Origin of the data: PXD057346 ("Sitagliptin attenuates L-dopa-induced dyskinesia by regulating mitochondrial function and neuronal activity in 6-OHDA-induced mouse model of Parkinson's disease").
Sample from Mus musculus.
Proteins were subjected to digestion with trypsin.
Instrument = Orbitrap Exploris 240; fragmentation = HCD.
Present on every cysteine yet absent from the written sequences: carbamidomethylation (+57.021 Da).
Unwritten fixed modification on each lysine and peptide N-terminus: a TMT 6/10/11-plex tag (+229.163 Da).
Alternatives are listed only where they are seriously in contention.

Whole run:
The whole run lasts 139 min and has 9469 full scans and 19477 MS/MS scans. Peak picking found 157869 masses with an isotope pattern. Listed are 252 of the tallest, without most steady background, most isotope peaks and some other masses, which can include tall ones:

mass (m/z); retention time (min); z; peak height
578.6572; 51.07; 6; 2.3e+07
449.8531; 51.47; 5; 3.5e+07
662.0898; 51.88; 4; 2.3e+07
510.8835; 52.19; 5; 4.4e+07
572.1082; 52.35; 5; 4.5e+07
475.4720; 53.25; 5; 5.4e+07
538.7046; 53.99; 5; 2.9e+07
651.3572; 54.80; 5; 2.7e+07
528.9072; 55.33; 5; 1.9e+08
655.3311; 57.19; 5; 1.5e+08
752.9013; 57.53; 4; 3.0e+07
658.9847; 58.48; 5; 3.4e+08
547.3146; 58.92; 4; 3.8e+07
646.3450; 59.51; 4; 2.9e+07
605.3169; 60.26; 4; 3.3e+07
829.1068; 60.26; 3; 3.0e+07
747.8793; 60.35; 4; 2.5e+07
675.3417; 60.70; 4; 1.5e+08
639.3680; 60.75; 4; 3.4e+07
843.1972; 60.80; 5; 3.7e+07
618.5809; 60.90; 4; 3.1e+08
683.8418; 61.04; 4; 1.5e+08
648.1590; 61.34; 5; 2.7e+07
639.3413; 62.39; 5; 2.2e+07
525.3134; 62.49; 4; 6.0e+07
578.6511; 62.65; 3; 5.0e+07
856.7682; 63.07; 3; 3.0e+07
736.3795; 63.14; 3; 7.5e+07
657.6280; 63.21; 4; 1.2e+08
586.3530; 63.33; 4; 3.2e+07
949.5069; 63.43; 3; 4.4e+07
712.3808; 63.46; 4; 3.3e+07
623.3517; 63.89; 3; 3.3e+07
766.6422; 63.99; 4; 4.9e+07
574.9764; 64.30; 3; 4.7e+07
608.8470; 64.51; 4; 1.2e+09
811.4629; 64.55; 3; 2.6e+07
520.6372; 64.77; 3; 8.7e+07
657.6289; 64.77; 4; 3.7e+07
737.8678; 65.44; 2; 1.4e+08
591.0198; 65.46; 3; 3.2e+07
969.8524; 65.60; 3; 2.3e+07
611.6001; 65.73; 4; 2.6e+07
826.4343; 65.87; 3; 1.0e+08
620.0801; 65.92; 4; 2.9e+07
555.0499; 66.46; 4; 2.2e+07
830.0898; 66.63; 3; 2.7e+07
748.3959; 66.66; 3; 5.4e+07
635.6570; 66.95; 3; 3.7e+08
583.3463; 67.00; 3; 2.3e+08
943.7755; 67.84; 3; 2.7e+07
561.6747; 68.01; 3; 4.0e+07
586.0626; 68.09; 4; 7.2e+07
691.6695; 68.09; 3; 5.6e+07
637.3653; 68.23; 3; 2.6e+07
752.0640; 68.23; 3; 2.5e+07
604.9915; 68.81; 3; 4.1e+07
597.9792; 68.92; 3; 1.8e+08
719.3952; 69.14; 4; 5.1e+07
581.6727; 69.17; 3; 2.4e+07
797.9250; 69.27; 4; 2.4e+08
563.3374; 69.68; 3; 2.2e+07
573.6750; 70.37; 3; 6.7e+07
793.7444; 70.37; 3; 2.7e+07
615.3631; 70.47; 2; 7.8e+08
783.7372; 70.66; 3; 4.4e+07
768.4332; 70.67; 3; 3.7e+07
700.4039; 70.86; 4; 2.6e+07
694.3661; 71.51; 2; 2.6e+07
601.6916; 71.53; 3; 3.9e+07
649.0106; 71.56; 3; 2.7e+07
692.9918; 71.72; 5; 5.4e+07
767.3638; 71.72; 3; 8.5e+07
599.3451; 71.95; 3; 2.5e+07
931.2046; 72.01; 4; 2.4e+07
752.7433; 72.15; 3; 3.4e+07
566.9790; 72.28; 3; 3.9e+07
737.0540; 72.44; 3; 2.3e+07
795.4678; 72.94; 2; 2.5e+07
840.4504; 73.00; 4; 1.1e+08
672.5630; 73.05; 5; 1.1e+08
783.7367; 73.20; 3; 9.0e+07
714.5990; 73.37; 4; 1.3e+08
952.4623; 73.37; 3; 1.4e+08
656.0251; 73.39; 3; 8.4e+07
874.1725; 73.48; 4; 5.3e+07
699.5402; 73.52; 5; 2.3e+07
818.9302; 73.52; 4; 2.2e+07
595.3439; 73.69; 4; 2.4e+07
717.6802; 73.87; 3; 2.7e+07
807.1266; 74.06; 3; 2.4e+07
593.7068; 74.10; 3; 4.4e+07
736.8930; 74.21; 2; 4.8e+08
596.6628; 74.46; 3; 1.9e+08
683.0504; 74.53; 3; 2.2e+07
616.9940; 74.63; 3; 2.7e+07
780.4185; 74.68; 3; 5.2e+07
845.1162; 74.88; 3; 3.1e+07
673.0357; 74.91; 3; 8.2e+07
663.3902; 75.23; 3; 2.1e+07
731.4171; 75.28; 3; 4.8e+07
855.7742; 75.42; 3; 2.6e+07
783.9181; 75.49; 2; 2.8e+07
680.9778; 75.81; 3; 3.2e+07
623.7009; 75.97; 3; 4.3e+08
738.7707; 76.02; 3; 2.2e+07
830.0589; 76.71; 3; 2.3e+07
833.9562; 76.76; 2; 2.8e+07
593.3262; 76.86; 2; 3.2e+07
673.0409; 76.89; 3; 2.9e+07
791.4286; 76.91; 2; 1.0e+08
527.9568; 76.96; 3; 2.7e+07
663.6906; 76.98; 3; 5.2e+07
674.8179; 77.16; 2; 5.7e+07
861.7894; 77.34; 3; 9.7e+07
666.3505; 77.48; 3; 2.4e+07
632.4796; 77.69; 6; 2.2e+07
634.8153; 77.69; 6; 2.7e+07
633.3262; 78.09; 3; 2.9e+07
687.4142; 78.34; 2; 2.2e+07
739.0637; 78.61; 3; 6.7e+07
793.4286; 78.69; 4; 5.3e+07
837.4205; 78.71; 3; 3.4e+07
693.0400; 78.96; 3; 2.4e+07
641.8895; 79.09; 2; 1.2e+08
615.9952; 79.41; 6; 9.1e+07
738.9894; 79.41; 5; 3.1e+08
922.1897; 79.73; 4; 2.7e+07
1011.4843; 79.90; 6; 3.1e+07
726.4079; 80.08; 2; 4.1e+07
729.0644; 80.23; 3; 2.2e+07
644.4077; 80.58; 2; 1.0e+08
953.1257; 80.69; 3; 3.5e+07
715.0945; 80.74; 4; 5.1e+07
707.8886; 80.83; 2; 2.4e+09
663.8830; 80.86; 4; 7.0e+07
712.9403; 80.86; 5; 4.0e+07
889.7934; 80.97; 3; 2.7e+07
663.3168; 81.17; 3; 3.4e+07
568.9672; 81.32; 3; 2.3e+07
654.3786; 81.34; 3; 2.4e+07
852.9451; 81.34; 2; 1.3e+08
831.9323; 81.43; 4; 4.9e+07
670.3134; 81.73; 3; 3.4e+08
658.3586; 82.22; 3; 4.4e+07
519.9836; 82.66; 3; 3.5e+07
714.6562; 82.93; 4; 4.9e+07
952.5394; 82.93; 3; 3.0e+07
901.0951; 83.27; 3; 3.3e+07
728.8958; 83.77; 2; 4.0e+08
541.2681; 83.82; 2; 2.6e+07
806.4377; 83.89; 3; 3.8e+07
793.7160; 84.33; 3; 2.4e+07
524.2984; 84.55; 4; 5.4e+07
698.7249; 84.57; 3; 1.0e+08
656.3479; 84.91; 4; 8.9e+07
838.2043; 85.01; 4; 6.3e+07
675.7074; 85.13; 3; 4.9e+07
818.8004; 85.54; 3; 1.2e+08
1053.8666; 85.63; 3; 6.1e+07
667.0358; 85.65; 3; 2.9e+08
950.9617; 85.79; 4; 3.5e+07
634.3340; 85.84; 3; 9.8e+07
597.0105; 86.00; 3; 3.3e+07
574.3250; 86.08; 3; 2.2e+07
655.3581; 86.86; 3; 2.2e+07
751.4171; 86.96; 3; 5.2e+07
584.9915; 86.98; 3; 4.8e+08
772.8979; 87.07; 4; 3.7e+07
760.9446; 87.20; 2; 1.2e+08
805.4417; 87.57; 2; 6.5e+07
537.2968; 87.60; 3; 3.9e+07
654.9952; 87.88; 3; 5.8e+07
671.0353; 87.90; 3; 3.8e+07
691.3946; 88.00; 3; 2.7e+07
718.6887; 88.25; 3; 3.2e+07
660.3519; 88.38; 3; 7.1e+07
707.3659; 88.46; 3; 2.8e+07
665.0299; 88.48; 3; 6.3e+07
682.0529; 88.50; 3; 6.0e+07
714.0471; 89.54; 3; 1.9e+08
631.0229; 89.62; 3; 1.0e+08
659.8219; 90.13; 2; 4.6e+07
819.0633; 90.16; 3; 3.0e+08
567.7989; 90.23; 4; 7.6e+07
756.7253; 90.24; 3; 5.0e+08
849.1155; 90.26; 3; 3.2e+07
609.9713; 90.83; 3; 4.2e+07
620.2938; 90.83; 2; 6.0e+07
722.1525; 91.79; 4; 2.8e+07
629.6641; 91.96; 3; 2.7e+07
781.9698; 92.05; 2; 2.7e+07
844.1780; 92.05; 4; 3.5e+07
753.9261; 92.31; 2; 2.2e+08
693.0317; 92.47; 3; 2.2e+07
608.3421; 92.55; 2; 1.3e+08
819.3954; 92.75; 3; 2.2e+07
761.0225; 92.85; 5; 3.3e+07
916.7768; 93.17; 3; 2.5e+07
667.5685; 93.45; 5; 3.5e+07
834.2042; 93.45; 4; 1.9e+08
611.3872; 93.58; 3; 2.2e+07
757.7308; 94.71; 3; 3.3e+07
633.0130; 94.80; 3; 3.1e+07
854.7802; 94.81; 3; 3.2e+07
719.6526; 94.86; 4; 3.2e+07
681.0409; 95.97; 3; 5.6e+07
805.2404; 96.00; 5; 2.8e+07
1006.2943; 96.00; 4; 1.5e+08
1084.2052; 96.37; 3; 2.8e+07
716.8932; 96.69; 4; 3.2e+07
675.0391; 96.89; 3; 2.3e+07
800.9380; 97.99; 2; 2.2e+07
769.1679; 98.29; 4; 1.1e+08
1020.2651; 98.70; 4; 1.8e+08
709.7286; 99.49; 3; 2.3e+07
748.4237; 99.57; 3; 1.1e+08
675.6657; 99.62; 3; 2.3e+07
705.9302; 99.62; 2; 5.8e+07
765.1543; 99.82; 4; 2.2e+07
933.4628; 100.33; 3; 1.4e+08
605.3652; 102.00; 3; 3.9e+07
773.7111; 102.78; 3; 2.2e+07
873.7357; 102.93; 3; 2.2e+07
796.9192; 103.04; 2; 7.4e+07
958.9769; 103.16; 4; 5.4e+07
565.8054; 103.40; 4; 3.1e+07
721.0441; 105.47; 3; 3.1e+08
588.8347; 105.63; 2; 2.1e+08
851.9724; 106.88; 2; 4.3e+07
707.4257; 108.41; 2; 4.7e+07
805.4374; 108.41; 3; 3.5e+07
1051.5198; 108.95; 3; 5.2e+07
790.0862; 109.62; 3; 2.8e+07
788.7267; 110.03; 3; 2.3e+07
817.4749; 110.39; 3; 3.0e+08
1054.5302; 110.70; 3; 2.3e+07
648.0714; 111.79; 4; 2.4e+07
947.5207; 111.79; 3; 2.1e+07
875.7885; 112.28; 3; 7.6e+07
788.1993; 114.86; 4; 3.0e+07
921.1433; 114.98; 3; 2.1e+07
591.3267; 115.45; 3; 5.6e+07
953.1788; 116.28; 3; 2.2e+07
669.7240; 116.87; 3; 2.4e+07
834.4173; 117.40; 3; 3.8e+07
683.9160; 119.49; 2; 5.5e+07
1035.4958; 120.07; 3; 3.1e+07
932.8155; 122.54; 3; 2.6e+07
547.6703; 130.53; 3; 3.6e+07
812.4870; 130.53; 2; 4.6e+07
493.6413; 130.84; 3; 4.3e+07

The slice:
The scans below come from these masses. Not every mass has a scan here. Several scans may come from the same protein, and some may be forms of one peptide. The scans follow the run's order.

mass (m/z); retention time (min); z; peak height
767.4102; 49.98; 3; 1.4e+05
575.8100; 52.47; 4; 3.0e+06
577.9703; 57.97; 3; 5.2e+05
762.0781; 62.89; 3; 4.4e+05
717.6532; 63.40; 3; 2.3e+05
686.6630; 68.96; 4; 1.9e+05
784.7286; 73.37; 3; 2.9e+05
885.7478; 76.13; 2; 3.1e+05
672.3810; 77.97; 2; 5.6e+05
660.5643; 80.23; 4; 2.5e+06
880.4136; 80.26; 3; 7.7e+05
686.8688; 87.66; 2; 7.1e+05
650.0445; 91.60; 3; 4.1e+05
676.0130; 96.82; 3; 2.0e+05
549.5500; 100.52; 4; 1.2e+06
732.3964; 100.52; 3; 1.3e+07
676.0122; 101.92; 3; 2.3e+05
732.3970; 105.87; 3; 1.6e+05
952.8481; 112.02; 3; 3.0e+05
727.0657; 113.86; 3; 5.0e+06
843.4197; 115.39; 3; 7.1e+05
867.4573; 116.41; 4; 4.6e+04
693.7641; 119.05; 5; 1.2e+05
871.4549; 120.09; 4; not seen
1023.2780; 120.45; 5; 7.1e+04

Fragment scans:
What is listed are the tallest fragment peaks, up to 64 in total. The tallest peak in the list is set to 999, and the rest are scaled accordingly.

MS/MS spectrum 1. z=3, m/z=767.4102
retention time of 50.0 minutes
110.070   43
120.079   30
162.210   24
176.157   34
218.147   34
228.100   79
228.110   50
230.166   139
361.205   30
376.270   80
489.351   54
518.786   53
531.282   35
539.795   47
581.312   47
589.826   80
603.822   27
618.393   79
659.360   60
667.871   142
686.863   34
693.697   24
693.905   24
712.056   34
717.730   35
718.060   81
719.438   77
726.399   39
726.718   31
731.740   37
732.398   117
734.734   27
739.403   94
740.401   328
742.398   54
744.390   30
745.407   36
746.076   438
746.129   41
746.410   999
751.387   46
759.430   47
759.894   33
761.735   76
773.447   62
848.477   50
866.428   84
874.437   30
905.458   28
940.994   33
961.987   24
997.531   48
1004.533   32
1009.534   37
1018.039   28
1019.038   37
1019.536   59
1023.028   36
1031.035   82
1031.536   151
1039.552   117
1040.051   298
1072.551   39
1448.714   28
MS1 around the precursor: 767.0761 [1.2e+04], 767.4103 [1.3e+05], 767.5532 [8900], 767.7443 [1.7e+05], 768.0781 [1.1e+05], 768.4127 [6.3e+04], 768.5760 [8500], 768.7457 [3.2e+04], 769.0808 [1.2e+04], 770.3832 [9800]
Leading candidate: MIREYRQM(ox)VETELK (90%)
Source protein: 14-3-3 protein epsilon (Ywhae, P62259)
Assignments:
  230.166 cleaved tag
  361.205 b1
  376.270 y1
  489.351 y2
  531.282 b6-17(2+)
  539.795 b6(2+)
  603.822 b7(2+)
  618.393 y3
  719.438 y4
  742.398 b4-17
  746.076 parent-64(3+)
  746.410 parent-64(3+) M+1
  759.430 b4
  761.735 parent-17(3+)
  848.477 y5
  905.458 b5-17
  961.987 y13-17(2+)

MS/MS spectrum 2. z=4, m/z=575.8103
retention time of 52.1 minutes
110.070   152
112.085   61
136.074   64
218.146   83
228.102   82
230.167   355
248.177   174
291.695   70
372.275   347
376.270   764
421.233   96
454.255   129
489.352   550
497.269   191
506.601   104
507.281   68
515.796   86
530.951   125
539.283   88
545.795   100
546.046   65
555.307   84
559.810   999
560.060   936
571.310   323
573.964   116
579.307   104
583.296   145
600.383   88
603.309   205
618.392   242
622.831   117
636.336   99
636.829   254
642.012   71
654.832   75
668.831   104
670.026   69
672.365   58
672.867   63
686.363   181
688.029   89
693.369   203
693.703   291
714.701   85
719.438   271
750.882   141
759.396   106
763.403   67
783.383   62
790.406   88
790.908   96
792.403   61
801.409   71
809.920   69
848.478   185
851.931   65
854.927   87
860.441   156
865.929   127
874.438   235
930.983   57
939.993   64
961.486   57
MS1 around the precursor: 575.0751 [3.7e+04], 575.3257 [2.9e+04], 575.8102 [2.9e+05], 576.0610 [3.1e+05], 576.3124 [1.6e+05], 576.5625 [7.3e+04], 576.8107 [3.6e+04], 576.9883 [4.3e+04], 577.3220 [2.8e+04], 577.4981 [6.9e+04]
Same neutral mass as scan 1, in a different charge state, but 2 min later. A modification may sit on another residue here, which would move the fragments between the two sites. Shared peaks include scan 1's y1, y2, y3, y4 and y5.
Leading candidate: M(ox)IREYRQMVETELK (75%) / MIREYRQM(ox)VETELK (25%)
Source protein: 14-3-3 protein epsilon (Ywhae, P62259)
Assignments for the leading candidate:
  112.085 R-17 immonium
  136.074 Y immonium
  230.167 cleaved tag
  376.270 y1
  489.352 y2
  539.283 b6-17(2+)
  559.810 parent-64(4+)
  560.060 parent-64(4+) M+1
  571.310 parent-18(4+)
  600.383 y3-18
  603.309 b7-17(2+)
  618.392 y3
  642.012 y13(3+)
  668.831 b8-17(2+)
  672.867 y9-18(2+)
  719.438 y4
  763.403 y10(2+)
  848.478 y5

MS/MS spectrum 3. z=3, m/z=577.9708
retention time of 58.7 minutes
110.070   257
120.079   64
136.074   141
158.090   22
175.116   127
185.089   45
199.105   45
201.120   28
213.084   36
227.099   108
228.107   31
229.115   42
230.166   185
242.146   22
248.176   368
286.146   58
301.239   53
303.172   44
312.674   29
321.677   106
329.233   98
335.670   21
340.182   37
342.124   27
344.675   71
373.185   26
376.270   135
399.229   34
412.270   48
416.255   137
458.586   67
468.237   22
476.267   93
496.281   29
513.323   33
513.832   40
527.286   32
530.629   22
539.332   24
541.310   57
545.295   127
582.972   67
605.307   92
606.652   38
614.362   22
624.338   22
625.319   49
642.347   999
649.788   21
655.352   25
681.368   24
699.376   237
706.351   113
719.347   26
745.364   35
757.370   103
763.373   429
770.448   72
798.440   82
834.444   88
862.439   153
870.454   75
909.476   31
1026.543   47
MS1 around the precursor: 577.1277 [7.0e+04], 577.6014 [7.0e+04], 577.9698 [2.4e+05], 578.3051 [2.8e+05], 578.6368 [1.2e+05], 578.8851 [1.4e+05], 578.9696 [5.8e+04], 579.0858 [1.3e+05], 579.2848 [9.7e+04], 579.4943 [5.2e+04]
Leading candidate: VM(ox)ETGVIDPEIQR (99%)
Source protein: Contactin-associated protein 1 (Cntnap1, O54991)
Assignments:
  158.090 y1-17
  175.116 y1
  185.089 DP-28 internal
  199.105 PE-28 internal
  201.120 ID-28 internal
  213.084 DP internal
  227.099 PE internal
  229.115 ID internal
  230.166 cleaved tag
  242.146 IQ internal
  286.146 y2-17
  301.239 a1
  303.172 y2
  312.674 y5-18(2+)
  321.677 y5(2+)
  329.233 b1
  340.182 PEI internal
  342.124 DPE internal
  399.229 y3-17
  412.270 b2-64
  416.255 y3
  468.237 PEIQ internal
  476.267 b2
  527.286 y4-18
  541.310 b3-64
  545.295 y4
  605.307 b3
  624.338 y5-18
  625.319 y5-17
  642.347 y5
  699.376 b5-64
  706.351 b4
  745.364 b5-18
  757.370 y6
  763.373 b5
  798.440 b6-64
  834.444 a6
  862.439 b6
  870.454 y7
  1026.543 y9

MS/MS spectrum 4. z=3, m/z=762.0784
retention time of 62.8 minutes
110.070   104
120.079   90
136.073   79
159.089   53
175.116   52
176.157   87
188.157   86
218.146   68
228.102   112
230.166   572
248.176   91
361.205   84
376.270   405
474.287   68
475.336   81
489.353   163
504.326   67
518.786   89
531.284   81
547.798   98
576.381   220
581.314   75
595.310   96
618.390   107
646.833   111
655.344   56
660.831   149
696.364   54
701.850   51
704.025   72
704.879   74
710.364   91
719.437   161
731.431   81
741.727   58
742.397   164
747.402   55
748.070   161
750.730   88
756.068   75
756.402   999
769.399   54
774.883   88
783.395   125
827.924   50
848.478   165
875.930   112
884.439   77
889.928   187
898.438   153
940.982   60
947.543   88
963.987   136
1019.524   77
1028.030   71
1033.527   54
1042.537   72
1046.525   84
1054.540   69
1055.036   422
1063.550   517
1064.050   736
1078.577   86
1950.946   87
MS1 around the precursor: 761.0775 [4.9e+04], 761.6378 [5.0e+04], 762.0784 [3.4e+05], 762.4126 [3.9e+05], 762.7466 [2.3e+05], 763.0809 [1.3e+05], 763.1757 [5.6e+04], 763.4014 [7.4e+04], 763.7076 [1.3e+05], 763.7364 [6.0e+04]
Relative to scan 1, the neutral mass is about 16.00 Da lighter. Recurring here: that scan's b1, y1, y2, y3, y4 and y5.
Leading candidate: MIREYRQMVETELK (99%)
Source protein: 14-3-3 protein epsilon (Ywhae, P62259)
Assignments:
  136.073 Y immonium
  230.166 cleaved tag
  361.205 b1
  376.270 y1
  474.287 b2
  489.353 y2
  531.284 b6-17(2+)
  595.310 b7-17(2+)
  618.390 y3
  660.831 b8-17(2+)
  710.364 b9-17(2+)
  719.437 y4
  742.397 b4-17
  756.068 parent-18(3+)
  756.402 parent-17(3+)
  774.883 b10-17(2+)
  783.395 b10(2+)
  827.924 y11(2+)
  848.478 y5
  889.928 b12-17(2+)
  898.438 b12(2+)
  947.543 y6
  1078.577 b6

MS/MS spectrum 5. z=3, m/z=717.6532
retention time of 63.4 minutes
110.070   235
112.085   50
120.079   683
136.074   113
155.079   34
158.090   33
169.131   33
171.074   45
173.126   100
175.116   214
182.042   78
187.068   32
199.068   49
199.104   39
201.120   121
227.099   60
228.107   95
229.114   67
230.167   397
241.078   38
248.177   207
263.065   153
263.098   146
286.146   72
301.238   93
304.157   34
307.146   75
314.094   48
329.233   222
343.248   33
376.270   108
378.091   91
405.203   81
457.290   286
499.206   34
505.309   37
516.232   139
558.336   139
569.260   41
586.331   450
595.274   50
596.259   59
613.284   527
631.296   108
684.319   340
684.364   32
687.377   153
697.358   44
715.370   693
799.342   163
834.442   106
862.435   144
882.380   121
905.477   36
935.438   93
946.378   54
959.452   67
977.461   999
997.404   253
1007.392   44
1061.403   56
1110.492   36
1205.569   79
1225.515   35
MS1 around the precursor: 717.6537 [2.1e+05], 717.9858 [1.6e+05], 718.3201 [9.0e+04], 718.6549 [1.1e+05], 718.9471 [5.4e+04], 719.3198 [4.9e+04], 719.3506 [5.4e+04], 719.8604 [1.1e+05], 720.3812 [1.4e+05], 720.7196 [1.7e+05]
Leading candidate: VQEEFDIDM(ox)DAPE(-h2o)TER (80%) / VQEEFDIDM(ox)DAPET(-h2o)ER (10%)
Source protein: Calmodulin regulator protein PCP4 (Pcp4, P63054)
Assignments for the leading candidate:
  112.085 R-17 immonium
  120.079 F immonium
  158.090 y1-17
  175.116 y1
  187.068 DA internal
  201.120 DI-28 internal
  229.114 DI internal
  230.167 cleaved tag
  263.065 DM(ox) internal
  263.098 FD internal
  286.146 y2-18
  301.238 a1
  304.157 y2
  307.146 y5(2+)
  329.233 b1
  378.091 DM(ox)D internal
  405.203 y3
  457.290 b2
  499.206 y4-17
  516.232 y4
  558.336 a3
  586.331 b3
  595.274 y5-18
  596.259 y5-17
  613.284 y5
  684.319 y6
  687.377 a4
  697.358 b4-18
  715.370 b4
  799.342 y7
  834.442 a5
  862.435 b5
  882.380 y8-64
  946.378 y8
  959.452 b6-18
  977.461 b6
  997.404 y9-64
  1061.403 y9
  1110.492 y10-64
  1205.569 b8
  1225.515 y11-64

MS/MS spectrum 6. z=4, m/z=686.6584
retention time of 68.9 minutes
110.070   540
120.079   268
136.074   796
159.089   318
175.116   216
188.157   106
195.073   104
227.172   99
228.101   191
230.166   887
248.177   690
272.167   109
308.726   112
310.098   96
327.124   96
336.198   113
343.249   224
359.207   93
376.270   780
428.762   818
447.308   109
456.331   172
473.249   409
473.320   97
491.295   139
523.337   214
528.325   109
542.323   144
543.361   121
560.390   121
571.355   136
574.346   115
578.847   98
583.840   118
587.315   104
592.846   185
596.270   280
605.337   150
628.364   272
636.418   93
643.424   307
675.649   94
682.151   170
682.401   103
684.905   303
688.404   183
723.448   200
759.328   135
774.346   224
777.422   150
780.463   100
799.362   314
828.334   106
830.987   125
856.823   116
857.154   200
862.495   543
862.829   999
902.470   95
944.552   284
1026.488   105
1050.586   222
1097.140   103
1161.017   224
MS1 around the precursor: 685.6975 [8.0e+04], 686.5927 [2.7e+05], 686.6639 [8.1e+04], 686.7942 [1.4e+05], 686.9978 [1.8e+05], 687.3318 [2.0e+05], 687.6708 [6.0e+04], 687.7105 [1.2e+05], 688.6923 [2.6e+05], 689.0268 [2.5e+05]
Leading candidate: GKPDLNTALPVRQTASIFK (99%)
Source protein: Methyl-CpG-binding domain protein 3 (Mbd3, Q9Z2D8)
Assignments:
  120.079 F immonium
  230.166 cleaved tag
  376.270 y1
  428.762 b4(2+)
  523.337 y2
  542.323 b6(2+)
  574.346 b12(3+)
  583.840 b7-18(2+)
  592.846 b7(2+)
  628.364 b8(2+)
  636.418 y3
  682.151 parent-18(4+)
  682.401 parent-17(4+)
  684.905 b9(2+)
  688.404 y10(2+)
  723.448 y4
  780.463 y12(2+)
  830.987 y13(2+)
  944.552 y15(2+)
  1050.586 y17(2+)

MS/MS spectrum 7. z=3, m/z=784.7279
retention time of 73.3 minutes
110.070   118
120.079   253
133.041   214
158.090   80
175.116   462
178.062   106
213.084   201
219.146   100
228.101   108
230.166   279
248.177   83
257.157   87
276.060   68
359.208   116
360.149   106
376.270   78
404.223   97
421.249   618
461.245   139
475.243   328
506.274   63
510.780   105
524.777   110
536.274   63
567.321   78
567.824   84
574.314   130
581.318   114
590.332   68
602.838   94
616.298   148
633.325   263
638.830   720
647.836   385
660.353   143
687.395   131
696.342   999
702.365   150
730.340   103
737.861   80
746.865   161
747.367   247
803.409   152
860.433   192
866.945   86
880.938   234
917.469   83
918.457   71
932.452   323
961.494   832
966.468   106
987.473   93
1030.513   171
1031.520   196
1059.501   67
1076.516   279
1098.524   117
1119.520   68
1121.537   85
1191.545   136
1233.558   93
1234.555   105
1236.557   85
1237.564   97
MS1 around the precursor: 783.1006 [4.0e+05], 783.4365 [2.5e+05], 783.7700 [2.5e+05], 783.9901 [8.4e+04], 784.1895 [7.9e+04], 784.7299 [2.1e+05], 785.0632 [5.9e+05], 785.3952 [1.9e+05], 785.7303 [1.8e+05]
Leading candidate: EFGRTEVIDN(deam)TLNPDFVR (99%)
Source protein: Copine-5 (Cpne5, Q8JZW4) (or a close relative)
Assignments:
  120.079 F immonium
  158.090 y1-17
  175.116 y1
  213.084 PD internal
  230.166 cleaved tag
  257.157 y2-17
  359.208 b1
  360.149 PDF internal
  404.223 y3-17
  421.249 y3
  475.243 b6(2+)
  506.274 b2
  524.777 b7(2+)
  536.274 y4
  581.318 b8(2+)
  616.298 y5-17
  633.325 y5
  638.830 b9(2+)
  696.342 b10(2+)
  702.365 b4-17
  730.340 y6-17
  737.861 b11-18(2+)
  746.865 b11(2+)
  747.367 y6
  803.409 b12(2+)
  860.433 b13(2+)
  932.452 b6-17
  961.494 y8
  966.468 b15(2+)
  1031.520 b7-17
  1059.501 y9-17
  1076.516 y9
  1191.545 y10

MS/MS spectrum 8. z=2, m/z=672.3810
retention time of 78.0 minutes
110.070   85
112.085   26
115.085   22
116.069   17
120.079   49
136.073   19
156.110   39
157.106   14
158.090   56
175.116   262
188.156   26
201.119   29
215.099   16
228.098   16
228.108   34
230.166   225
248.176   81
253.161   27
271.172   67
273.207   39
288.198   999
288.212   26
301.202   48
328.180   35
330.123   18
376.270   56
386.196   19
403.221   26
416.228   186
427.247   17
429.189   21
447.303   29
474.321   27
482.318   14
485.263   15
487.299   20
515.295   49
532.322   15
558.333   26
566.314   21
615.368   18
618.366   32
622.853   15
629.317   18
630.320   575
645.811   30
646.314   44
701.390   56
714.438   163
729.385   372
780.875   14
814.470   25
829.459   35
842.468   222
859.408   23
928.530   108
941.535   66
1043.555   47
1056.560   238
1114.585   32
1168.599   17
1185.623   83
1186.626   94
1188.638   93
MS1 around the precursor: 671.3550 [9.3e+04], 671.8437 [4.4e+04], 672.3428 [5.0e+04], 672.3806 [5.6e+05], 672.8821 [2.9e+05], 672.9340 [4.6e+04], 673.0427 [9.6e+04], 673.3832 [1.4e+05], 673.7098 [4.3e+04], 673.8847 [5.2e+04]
Leading candidate: ADVDVIVDLR (99%)
Source protein: Trafficking protein particle complex 8 (Trappc8, A0A286YCX6)
Assignments:
  112.085 R-17 immonium
  157.106 y1-18
  158.090 y1-17
  175.116 y1
  215.099 DV internal
  230.166 cleaved tag
  271.172 y2-17
  273.207 a1
  288.198 y2
  301.202 b1
  328.180 DVI internal
  330.123 DVD internal
  386.196 y3-17
  403.221 y3
  416.228 b2
  427.247 VDVI internal
  429.189 DVDV internal
  485.263 y4-17
  487.299 a3
  515.295 b3
  615.368 y5
  630.320 b4
  701.390 a5
  714.438 y6
  729.385 b5
  814.470 a6
  829.459 y7
  842.468 b6
  928.530 y8
  941.535 b7
  1043.555 y9
  1056.560 b8

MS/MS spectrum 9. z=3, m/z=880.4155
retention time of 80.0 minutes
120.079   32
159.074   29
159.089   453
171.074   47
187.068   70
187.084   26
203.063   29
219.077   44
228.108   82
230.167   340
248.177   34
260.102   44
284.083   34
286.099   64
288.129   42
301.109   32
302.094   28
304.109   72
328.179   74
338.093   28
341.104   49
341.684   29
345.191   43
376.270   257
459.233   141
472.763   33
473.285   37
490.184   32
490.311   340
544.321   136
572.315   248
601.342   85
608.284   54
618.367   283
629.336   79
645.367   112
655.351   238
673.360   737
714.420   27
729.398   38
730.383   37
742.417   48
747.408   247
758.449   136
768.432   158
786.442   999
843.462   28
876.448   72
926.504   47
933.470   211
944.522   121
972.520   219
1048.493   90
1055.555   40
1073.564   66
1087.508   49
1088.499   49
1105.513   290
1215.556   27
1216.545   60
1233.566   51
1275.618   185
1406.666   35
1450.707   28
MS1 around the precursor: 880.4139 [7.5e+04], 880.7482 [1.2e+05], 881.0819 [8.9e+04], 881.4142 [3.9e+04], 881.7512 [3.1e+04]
Leading candidate: DNLTLWTSDMQGDGEEQNK (99%)
Source protein: 14-3-3 protein epsilon (Ywhae, P62259)
Assignments:
  159.074 GE-28 internal
  159.089 W immonium
  187.068 GE internal
  203.063 SD internal
  230.167 cleaved tag
  260.102 MQ internal
  284.083 DGE-18 internal
  286.099 TSD-18 internal
  288.129 WT internal
  301.109 QGD internal
  302.094 DGE internal
  304.109 TSD internal
  345.191 b1
  376.270 y1
  459.233 b2
  473.285 y2-17
  490.184 WTSD internal
  490.311 y2
  544.321 a3
  572.315 b3
  601.342 y3-17
  608.284 y9-18(2+)
  618.367 y3
  645.367 a4
  655.351 b4-18
  673.360 b4
  729.398 y4-18
  730.383 y4-17
  747.408 y4
  758.449 a5
  768.432 b5-18
  786.442 b5
  876.448 y5
  933.470 y6
  944.522 a6
  972.520 b6
  1048.493 y7
  1055.555 b7-18
  1073.564 b7
  1087.508 y8-18
  1105.513 y8
  1215.556 y9-18
  1216.545 y9-17
  1233.566 y9
  1275.618 b9
  1406.666 b10

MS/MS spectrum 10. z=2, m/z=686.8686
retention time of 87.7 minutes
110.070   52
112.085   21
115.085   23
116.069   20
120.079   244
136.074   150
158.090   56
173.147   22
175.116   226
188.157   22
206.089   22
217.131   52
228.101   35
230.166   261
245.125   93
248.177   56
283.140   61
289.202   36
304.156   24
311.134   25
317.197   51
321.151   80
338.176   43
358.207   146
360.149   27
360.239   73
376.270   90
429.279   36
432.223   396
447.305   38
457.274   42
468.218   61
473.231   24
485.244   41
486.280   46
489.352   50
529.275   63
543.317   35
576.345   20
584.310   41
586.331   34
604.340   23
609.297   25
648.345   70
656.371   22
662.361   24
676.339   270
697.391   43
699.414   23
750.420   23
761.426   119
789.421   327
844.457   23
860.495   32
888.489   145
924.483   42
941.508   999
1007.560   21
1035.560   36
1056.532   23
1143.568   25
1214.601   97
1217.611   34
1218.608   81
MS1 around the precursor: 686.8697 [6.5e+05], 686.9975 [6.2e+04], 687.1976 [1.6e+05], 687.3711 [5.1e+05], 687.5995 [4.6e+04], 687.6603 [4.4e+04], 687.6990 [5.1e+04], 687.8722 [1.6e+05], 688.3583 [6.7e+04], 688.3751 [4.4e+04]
Leading candidate: SDPFLVFYR (99%)
Source protein: Copine-5 (Cpne5, Q8JZW4) (or a close relative)
Assignments:
  112.085 R-17 immonium
  120.079 F immonium
  136.074 Y immonium
  158.090 y1-17
  175.116 y1
  217.131 PF-28 internal
  230.166 cleaved tag
  245.125 PF internal
  283.140 FY-28 internal
  289.202 a1
  311.134 FY internal
  317.197 b1
  321.151 y2-17
  338.176 y2
  358.207 PFL internal
  360.149 DPF internal
  432.223 b2
  457.274 PFLV internal
  468.218 y3-17
  473.231 DPFL internal
  485.244 y3
  529.275 b3
  584.310 y4
  604.340 PFLVF internal
  648.345 a4
  676.339 b4
  697.391 y5
  761.426 a5
  789.421 b5
  844.457 y6
  860.495 a6
  888.489 b6
  924.483 y7-17
  941.508 y7
  1007.560 a7
  1035.560 b7
  1056.532 y8

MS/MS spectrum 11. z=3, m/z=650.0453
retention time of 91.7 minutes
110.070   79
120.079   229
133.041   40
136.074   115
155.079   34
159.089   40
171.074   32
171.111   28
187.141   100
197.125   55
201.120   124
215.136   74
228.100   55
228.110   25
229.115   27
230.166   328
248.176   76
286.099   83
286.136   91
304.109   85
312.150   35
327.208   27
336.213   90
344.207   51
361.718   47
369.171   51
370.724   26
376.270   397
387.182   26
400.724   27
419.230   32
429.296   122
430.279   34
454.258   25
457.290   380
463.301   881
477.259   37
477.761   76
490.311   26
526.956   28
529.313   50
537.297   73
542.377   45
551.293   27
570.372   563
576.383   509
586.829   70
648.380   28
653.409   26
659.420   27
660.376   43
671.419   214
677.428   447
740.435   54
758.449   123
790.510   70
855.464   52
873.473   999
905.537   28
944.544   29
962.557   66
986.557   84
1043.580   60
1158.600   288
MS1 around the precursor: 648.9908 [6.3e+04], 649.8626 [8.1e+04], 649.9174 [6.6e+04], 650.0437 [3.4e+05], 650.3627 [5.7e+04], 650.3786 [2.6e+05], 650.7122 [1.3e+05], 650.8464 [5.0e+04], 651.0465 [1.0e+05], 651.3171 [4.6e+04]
Leading candidate: GGIITSDIGDLTLSK (99%)
Source protein: tRNA (carboxymethyluridine(34)-5-O)-methyltransferase ALKBH8 (Alkbh8, Q80Y20)
Assignments:
  171.111 GI internal
  187.141 IT-28 internal
  197.125 IT-18 internal
  201.120 LS internal
  215.136 IT internal
  229.115 DI internal
  230.166 cleaved tag
  286.099 TSD-18 internal
  286.136 DIG internal
  304.109 TSD internal
  344.207 b2
  376.270 y1
  387.182 GDLT internal
  429.296 a3
  457.290 b3
  463.301 y2
  529.313 y8-18(2+)
  542.377 a4
  570.372 b4
  576.383 y3
  586.829 y9-18(2+)
  653.409 b5-18
  659.420 y4-18
  671.419 b5
  677.428 y4
  740.435 b6-18
  758.449 b6
  790.510 y5
  855.464 b7-18
  873.473 b7
  905.537 y6
  944.544 y7-18
  962.557 y7
  986.557 b8
  1043.580 b9
  1158.600 b10

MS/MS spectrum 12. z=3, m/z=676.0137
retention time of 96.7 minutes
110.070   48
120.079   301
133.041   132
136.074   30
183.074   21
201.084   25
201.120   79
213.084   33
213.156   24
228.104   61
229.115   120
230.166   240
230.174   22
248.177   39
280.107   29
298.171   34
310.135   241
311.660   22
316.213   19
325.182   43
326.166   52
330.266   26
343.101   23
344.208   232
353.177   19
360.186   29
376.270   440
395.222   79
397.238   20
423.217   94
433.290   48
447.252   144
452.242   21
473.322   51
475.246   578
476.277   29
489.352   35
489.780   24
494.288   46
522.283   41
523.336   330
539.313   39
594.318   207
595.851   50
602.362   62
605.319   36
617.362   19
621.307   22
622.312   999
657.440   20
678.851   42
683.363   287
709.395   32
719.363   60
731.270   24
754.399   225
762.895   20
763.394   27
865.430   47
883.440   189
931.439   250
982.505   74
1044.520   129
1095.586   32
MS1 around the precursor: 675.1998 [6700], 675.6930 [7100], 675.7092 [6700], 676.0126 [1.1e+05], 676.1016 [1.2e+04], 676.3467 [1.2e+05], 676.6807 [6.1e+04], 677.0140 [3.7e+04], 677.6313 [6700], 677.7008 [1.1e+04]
Leading candidate: NMFPPN(deam)LVEACFK (95%)
Source protein: Excitatory amino acid transporter 1 (Slc1a3, P56564) (or a close relative)
Assignments:
  120.079 F immonium
  133.041 C(cam) immonium
  183.074 EA-18 internal
  201.084 EA internal
  201.120 N(deam)L-28 internal
  213.084 PN(deam) internal
  213.156 LV internal
  229.115 N(deam)L internal
  230.166 cleaved tag
  310.135 PPN(deam) internal
  316.213 a1
  326.166 PN(deam)L internal
  344.208 b1
  376.270 y1
  423.217 PPN(deam)L internal
  447.252 a2
  475.246 b2
  522.283 PPN(deam)LV internal
  523.336 y2
  594.318 a3
  622.312 b3
  683.363 y3
  719.363 b4
  754.399 y4
  865.430 y5-18
  883.440 y5
  931.439 b6
  982.505 y6
  1044.520 b7
  1095.586 y7

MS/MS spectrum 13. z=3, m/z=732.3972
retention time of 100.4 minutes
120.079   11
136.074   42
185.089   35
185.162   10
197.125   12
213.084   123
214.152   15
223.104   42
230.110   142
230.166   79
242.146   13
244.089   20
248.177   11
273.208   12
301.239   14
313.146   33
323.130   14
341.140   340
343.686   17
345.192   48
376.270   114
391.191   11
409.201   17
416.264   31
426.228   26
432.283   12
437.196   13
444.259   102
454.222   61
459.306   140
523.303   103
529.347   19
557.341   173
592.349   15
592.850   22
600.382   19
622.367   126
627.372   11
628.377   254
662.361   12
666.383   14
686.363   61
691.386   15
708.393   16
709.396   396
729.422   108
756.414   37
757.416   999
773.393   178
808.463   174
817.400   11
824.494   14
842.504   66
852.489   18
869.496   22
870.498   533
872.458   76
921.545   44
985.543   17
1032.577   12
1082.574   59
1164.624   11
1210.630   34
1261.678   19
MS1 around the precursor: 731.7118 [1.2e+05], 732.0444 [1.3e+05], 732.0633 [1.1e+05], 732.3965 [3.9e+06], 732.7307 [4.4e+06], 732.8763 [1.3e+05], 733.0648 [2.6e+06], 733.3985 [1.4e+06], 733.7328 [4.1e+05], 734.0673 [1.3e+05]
Leading candidate: DVLAEIPDQLVSYM(ox)K (99%)
Source protein: Copine-5 (Cpne5, Q8JZW4)
Assignments:
  136.074 Y immonium
  185.089 PD-28 internal
  213.084 PD internal
  214.152 QL-28 internal
  230.166 cleaved tag
  242.146 QL internal
  244.089 DQ internal
  341.140 PDQ internal
  343.686 y3(2+)
  345.192 b1
  376.270 y1
  416.264 a2
  444.259 b2
  454.222 IPDQ internal
  459.306 y2-64
  523.303 y2
  529.347 a3
  557.341 b3
  600.382 a4
  622.367 y3-64
  628.377 b4
  686.363 y3
  709.396 y4-64
  729.422 a5
  757.416 b5
  773.393 y4
  808.463 y5-64
  842.504 a6
  852.489 b6-18
  870.498 b6
  872.458 y5
  921.545 y6-64
  985.543 y6
  1082.574 b8
  1164.624 y8-64
  1210.630 b9
  1261.678 y9-64

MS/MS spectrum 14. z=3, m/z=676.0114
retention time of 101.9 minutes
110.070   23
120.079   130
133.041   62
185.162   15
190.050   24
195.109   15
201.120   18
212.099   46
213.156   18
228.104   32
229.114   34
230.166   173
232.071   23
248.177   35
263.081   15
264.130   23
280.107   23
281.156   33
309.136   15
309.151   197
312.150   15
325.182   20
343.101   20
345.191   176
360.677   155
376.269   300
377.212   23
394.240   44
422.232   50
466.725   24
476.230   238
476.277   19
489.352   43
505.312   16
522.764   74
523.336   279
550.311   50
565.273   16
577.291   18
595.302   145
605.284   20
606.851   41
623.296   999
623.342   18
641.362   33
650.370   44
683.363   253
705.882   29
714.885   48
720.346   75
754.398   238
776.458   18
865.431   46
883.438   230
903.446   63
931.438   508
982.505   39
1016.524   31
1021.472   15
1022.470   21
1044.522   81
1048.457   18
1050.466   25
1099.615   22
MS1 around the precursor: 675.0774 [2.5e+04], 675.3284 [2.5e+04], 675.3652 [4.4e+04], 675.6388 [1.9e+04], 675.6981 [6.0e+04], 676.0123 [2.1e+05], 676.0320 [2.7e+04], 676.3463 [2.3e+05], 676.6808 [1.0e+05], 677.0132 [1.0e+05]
Same precursor as scan 12, but 5 min later. A modification may sit on another residue here, which would move the fragments between the two sites. The peaks in common include that scan's b6, b7, y1, y2, y3, y4, y5 and y6.
Leading candidate: N(deam)MFPPNLVEACFK (99%)
Source protein: Excitatory amino acid transporter 1 (Slc1a3, P56564) (or a close relative)
Assignments:
  120.079 F immonium
  133.041 C(cam) immonium
  185.162 LV-28 internal
  195.109 PP internal
  201.120 VE-28 internal
  212.099 PN internal
  213.156 LV internal
  229.114 VE internal
  230.166 cleaved tag
  232.071 AC internal
  309.151 PPN internal
  325.182 PNL internal
  345.191 b1
  376.269 y1
  422.232 PPNL internal
  476.230 b2
  523.336 y2
  595.302 a3
  605.284 b3-18
  623.296 b3
  683.363 y3
  720.346 b4
  754.398 y4
  865.431 y5-18
  883.438 y5
  903.446 a6
  931.438 b6
  982.505 y6
  1016.524 a7
  1044.522 b7

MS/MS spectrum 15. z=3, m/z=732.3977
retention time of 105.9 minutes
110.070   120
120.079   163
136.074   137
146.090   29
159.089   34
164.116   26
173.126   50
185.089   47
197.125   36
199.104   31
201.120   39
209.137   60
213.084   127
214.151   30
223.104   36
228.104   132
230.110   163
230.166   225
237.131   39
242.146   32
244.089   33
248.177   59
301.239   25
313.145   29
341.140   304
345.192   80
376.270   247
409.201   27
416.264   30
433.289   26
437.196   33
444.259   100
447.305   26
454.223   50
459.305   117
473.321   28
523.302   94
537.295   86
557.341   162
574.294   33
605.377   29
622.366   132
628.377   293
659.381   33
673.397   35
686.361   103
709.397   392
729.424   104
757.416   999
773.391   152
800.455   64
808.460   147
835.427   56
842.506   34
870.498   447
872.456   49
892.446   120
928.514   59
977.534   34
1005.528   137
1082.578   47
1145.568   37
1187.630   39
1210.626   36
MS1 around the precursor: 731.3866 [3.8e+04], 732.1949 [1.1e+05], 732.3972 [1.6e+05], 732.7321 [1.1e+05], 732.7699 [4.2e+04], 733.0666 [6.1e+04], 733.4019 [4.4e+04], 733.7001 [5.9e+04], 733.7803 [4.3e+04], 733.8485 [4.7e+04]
The same precursor as scan 13, but 6 min later. The peaks in common include scan 13's b6, b8, b9, y1, y2, y3, y4 and y5.
Leading candidate: DVLAEIPDQLVSYM(ox)K (99%)
Source protein: Copine-5 (Cpne5, Q8JZW4)
Assignments:
  136.074 Y immonium
  185.089 PD-28 internal
  213.084 PD internal
  214.151 QL-28 internal
  230.166 cleaved tag
  242.146 QL internal
  244.089 DQ internal
  341.140 PDQ internal
  345.192 b1
  376.270 y1
  416.264 a2
  444.259 b2
  454.223 IPDQ internal
  459.305 y2-64
  523.302 y2
  557.341 b3
  622.366 y3-64
  628.377 b4
  686.361 y3
  709.397 y4-64
  729.424 a5
  757.416 b5
  773.391 y4
  808.460 y5-64
  842.506 a6
  870.498 b6
  872.456 y5
  1082.578 b8
  1210.626 b9

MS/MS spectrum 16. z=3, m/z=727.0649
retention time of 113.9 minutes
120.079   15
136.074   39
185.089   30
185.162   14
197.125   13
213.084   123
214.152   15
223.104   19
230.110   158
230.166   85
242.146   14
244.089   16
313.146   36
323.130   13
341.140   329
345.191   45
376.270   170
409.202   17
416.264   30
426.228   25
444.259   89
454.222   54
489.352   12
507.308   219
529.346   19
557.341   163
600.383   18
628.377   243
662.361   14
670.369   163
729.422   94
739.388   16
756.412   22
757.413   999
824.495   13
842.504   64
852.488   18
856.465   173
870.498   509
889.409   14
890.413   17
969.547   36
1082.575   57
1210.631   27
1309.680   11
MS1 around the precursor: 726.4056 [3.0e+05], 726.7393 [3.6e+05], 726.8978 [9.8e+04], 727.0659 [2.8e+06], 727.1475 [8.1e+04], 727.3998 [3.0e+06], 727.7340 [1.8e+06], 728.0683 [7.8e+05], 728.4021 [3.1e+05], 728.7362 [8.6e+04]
Relative to scan 13, this peptide measures about 16.00 Da lighter. Shared peaks include scan 13's b2, b3, b4, b5, b6, b8, b9 and y1. Shifted by that mass: that scan's y2 to 507.308, y3 to 670.369, y5 to 856.465, y6 to 969.547.
Leading candidate: DVLAEIPDQLVSYMK (99%)
Source protein: Copine-5 (Cpne5, Q8JZW4)
Assignments:
  136.074 Y immonium
  185.089 PD-28 internal
  213.084 PD internal
  214.152 QL-28 internal
  230.166 cleaved tag
  242.146 QL internal
  244.089 DQ internal
  341.140 PDQ internal
  345.191 b1
  376.270 y1
  416.264 a2
  444.259 b2
  454.222 IPDQ internal
  507.308 y2
  529.346 a3
  557.341 b3
  600.383 a4
  628.377 b4
  670.369 y3
  729.422 a5
  739.388 y4-18
  757.413 b5
  842.504 a6
  852.488 b6-18
  856.465 y5
  870.498 b6
  969.547 y6
  1082.575 b8
  1210.631 b9
  1309.680 y9

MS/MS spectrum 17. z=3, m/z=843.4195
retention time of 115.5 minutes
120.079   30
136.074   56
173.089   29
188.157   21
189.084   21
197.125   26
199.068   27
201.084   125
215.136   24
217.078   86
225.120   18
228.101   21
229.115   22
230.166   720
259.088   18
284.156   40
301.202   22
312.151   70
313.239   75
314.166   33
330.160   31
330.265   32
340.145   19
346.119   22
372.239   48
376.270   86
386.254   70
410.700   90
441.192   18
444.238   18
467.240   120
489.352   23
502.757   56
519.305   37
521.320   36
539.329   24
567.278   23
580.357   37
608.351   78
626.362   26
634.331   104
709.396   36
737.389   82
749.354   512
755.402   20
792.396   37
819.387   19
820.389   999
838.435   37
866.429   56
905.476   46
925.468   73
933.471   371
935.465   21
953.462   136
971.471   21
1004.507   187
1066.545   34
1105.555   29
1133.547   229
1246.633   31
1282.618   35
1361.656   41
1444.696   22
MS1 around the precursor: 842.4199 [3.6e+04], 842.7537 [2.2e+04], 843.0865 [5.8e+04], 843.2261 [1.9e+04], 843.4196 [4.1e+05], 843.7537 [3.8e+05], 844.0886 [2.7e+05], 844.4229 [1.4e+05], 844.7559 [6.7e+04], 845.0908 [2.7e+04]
Leading candidate: no reliable match

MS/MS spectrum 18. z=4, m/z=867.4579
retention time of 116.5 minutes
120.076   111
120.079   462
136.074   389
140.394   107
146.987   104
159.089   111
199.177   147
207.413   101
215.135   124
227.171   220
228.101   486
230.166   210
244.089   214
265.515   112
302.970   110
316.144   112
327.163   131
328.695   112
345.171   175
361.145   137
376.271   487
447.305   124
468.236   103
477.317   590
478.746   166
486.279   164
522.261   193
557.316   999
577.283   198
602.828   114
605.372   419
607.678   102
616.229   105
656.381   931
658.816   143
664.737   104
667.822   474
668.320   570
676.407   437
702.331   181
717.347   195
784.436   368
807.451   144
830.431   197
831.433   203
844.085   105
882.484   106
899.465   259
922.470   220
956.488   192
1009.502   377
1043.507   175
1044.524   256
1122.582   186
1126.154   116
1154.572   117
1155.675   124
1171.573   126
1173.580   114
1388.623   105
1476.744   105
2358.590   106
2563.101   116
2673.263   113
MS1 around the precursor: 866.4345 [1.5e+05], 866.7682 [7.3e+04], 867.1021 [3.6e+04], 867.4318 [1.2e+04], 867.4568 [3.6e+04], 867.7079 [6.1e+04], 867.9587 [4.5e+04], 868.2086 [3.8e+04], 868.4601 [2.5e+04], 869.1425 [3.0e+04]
Leading candidate: NAAAVQDGSQYSVLLIITDGVISDMAQTK (99%)
Source protein: Copine-5 (Cpne5, Q8JZW4)
Assignments:
  136.074 Y immonium
  199.177 LL-28 internal
  215.135 IT internal
  227.171 LL internal
  230.166 cleaved tag
  244.089 QD internal
  316.144 ISD internal
  376.271 y1
  477.317 y2
  486.279 b3
  557.316 b4
  605.372 y3
  656.381 b5
  676.407 y4
  784.436 b6
  807.451 y5
  899.465 b7
  922.470 y6
  956.488 b8
  1009.502 y7
  1043.507 b9
  1122.582 y8
  1171.573 b10
  1476.744 y12-18

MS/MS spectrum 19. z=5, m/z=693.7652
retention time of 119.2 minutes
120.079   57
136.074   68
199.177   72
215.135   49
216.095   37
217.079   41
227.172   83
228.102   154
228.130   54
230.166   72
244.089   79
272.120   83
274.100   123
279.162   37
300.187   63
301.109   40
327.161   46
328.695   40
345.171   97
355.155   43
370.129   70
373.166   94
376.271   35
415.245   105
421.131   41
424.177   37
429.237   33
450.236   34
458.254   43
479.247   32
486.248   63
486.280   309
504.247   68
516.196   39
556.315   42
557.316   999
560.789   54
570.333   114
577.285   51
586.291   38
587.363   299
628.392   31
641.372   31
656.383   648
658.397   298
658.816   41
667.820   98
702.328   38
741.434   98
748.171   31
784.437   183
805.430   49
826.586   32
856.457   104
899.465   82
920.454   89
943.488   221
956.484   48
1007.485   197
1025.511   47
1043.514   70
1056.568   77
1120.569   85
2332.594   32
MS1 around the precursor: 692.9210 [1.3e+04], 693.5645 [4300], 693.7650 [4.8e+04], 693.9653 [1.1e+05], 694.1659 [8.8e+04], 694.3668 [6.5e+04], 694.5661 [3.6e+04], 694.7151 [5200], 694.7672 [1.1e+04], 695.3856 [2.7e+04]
Compared with scan 18, the neutral mass is about 2.01 Da lighter. The peaks in common include scan 18's b3, b4, b5, b6, b7, b8, b9 and y1. Moved by the same mass: scan 18's y5 to 805.430, y6 to 920.454, y7 to 1007.485, y8 to 1120.569.
Leading candidate: NAAAVQDGSQYSVLLIITDGVISDM(ox)AQT(-h2o)K (90%)
Source protein: Copine-5 (Cpne5, Q8JZW4)
Assignments:
  136.074 Y immonium
  199.177 LL-28 internal
  215.135 IT internal
  216.095 SQ internal
  217.079 TD internal
  227.172 LL internal
  228.130 VQ internal
  230.166 cleaved tag
  244.089 QD internal
  272.120 DGV internal
  274.100 TDG internal
  300.187 SVL internal
  301.109 QDG internal
  373.166 TDGV internal
  376.271 y1
  415.245 b2
  421.131 SDM(ox)A internal
  486.280 b3
  504.247 y7(2+)
  557.316 b4
  560.789 y8(2+)
  570.333 y3-17
  587.363 y3
  628.392 a5
  641.372 y4-17
  656.383 b5
  658.397 y4
  741.434 y5-64
  784.437 b6
  805.430 y5
  856.457 y6-64
  899.465 b7
  920.454 y6
  943.488 y7-64
  956.484 b8
  1007.485 y7
  1025.511 b9-18
  1043.514 b9
  1056.568 y8-64
  1120.569 y8

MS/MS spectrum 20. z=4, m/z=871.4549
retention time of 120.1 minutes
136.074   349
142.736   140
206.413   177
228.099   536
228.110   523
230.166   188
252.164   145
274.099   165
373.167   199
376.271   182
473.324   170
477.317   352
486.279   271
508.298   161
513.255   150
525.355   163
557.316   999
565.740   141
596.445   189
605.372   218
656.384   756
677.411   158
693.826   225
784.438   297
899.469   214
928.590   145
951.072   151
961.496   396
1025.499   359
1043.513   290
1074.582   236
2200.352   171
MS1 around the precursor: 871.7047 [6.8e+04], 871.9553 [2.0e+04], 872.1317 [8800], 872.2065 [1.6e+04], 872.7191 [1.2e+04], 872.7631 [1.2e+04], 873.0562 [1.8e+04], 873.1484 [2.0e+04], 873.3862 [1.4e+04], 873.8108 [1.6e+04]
Compared with scan 18, the neutral mass is about 15.99 Da heavier. Shared peaks include scan 18's b4, b5, b6, b7, b9, y1, y2 and y3. Shifted by that mass: scan 18's y7 to 1025.499.
Leading candidate: NAAAVQDGSQYSVLLIITDGVISDM(ox)AQTK (90%)
Source protein: Copine-5 (Cpne5, Q8JZW4)
Assignments:
  136.074 Y immonium
  230.166 cleaved tag
  274.099 TDG internal
  373.167 TDGV internal
  376.271 y1
  477.317 y2
  486.279 b3
  513.255 y7(2+)
  557.316 b4
  605.372 y3
  656.384 b5
  784.438 b6
  899.469 b7
  961.496 y7-64
  1025.499 y7
  1043.513 b9
  1074.582 y8-64

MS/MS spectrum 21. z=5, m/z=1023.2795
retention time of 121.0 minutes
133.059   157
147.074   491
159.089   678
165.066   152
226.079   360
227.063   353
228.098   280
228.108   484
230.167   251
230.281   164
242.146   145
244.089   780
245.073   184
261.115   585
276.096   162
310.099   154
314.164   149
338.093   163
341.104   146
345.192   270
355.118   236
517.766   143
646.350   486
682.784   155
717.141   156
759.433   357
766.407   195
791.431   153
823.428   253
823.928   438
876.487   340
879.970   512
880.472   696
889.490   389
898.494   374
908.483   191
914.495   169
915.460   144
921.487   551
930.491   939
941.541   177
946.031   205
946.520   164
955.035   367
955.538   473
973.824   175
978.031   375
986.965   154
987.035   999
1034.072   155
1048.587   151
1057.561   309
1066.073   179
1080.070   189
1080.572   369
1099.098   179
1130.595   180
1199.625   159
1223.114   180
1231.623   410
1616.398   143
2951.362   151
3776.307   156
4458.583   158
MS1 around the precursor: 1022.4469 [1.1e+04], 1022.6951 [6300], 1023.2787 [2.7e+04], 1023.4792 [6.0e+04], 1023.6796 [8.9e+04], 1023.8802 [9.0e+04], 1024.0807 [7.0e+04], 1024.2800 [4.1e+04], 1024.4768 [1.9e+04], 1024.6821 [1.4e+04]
Leading candidate: DSTLIM(ox)QLLRDNLTLWTSDM(ox)QGDGEEQNKEALQDVEDENQ (90%)
Source protein: 14-3-3 protein epsilon (Ywhae, P62259)
Assignments:
  147.074 y1
  159.089 W immonium
  227.063 ED-18 internal
  230.167 cleaved tag
  242.146 QL internal
  244.089 y2-17
  245.073 ED internal
  261.115 y2
  276.096 M(ox)Q internal
  314.164 EAL internal
  345.192 b1
  646.350 b4
  759.433 b5
  766.407 b11(2+)
  823.428 b12(2+)
  823.928 b12(2+) M+1
  879.970 b13(2+)
  880.472 b13(2+) M+1
  921.487 b14-18(2+)
  930.491 b14(2+)
  978.031 b15-18(2+)
  987.035 b15(2+)
  1080.070 b16(2+)
  1080.572 b16(2+) M+1
  1130.595 b17(2+)
  1223.114 b19-17(2+)
  1231.623 b19(2+)

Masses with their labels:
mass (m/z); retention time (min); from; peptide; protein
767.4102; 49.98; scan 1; MIREYRQM(ox)VETELK; Ywhae
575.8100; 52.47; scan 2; M(ox)IREYRQMVETELK (site uncertain); Ywhae
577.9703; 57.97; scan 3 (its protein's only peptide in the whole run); VM(ox)ETGVIDPEIQR; Cntnap1 (rests on one peptide)
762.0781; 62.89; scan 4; MIREYRQMVETELK; Ywhae
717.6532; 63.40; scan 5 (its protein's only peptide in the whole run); VQEEFDIDM(ox)DAPE(-h2o)TER (site uncertain); Pcp4 (rests on one peptide)
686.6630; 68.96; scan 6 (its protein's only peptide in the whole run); GKPDLNTALPVRQTASIFK; Mbd3 (rests on one peptide)
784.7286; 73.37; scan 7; EFGRTEVIDN(deam)TLNPDFVR; Cpne5 (or a close relative)
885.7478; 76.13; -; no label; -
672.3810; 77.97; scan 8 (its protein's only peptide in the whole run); ADVDVIVDLR; Trappc8 (rests on one peptide)
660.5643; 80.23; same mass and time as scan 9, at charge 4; DNLTLWTSDMQGDGEEQNK; Ywhae
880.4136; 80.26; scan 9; DNLTLWTSDMQGDGEEQNK; Ywhae
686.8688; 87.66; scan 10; SDPFLVFYR; Cpne5 (or a close relative)
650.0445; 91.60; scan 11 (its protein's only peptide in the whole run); GGIITSDIGDLTLSK; Alkbh8 (rests on one peptide)
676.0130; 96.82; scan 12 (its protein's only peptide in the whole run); NMFPPN(deam)LVEACFK; Slc1a3 (or a close relative) (rests on one peptide)
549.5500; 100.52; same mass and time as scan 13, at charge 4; DVLAEIPDQLVSYM(ox)K; Cpne5
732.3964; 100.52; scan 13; DVLAEIPDQLVSYM(ox)K; Cpne5
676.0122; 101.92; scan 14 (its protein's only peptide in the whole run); N(deam)MFPPNLVEACFK; Slc1a3 (or a close relative) (rests on one peptide)
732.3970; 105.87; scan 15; DVLAEIPDQLVSYM(ox)K; Cpne5
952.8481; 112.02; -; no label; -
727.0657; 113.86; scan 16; DVLAEIPDQLVSYMK; Cpne5
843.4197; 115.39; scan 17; no label; -
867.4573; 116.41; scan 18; NAAAVQDGSQYSVLLIITDGVISDMAQTK; Cpne5
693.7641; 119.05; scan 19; NAAAVQDGSQYSVLLIITDGVISDM(ox)AQT(-h2o)K; Cpne5
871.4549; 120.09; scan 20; NAAAVQDGSQYSVLLIITDGVISDM(ox)AQTK; Cpne5
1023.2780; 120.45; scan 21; DSTLIM(ox)QLLRDNLTLWTSDM(ox)QGDGEEQNKEALQDVEDENQ; Ywhae

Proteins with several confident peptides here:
- Scans 1, 2, 4, 9 and 21: 3 peptides of 14-3-3 protein epsilon (Ywhae, P62259). These scans cover residues 81-94 and 216-255 of its 255 residues.
- Scans 7, 10, 13, 15, 16, 18, 19 and 20: 4 peptides of Copine-5 (Cpne5, Q8JZW4). These scans cover residues 61-78, 197-205, 444-472 and 545-559 of its 593 residues. 2 of the peptides could also come from a close relative.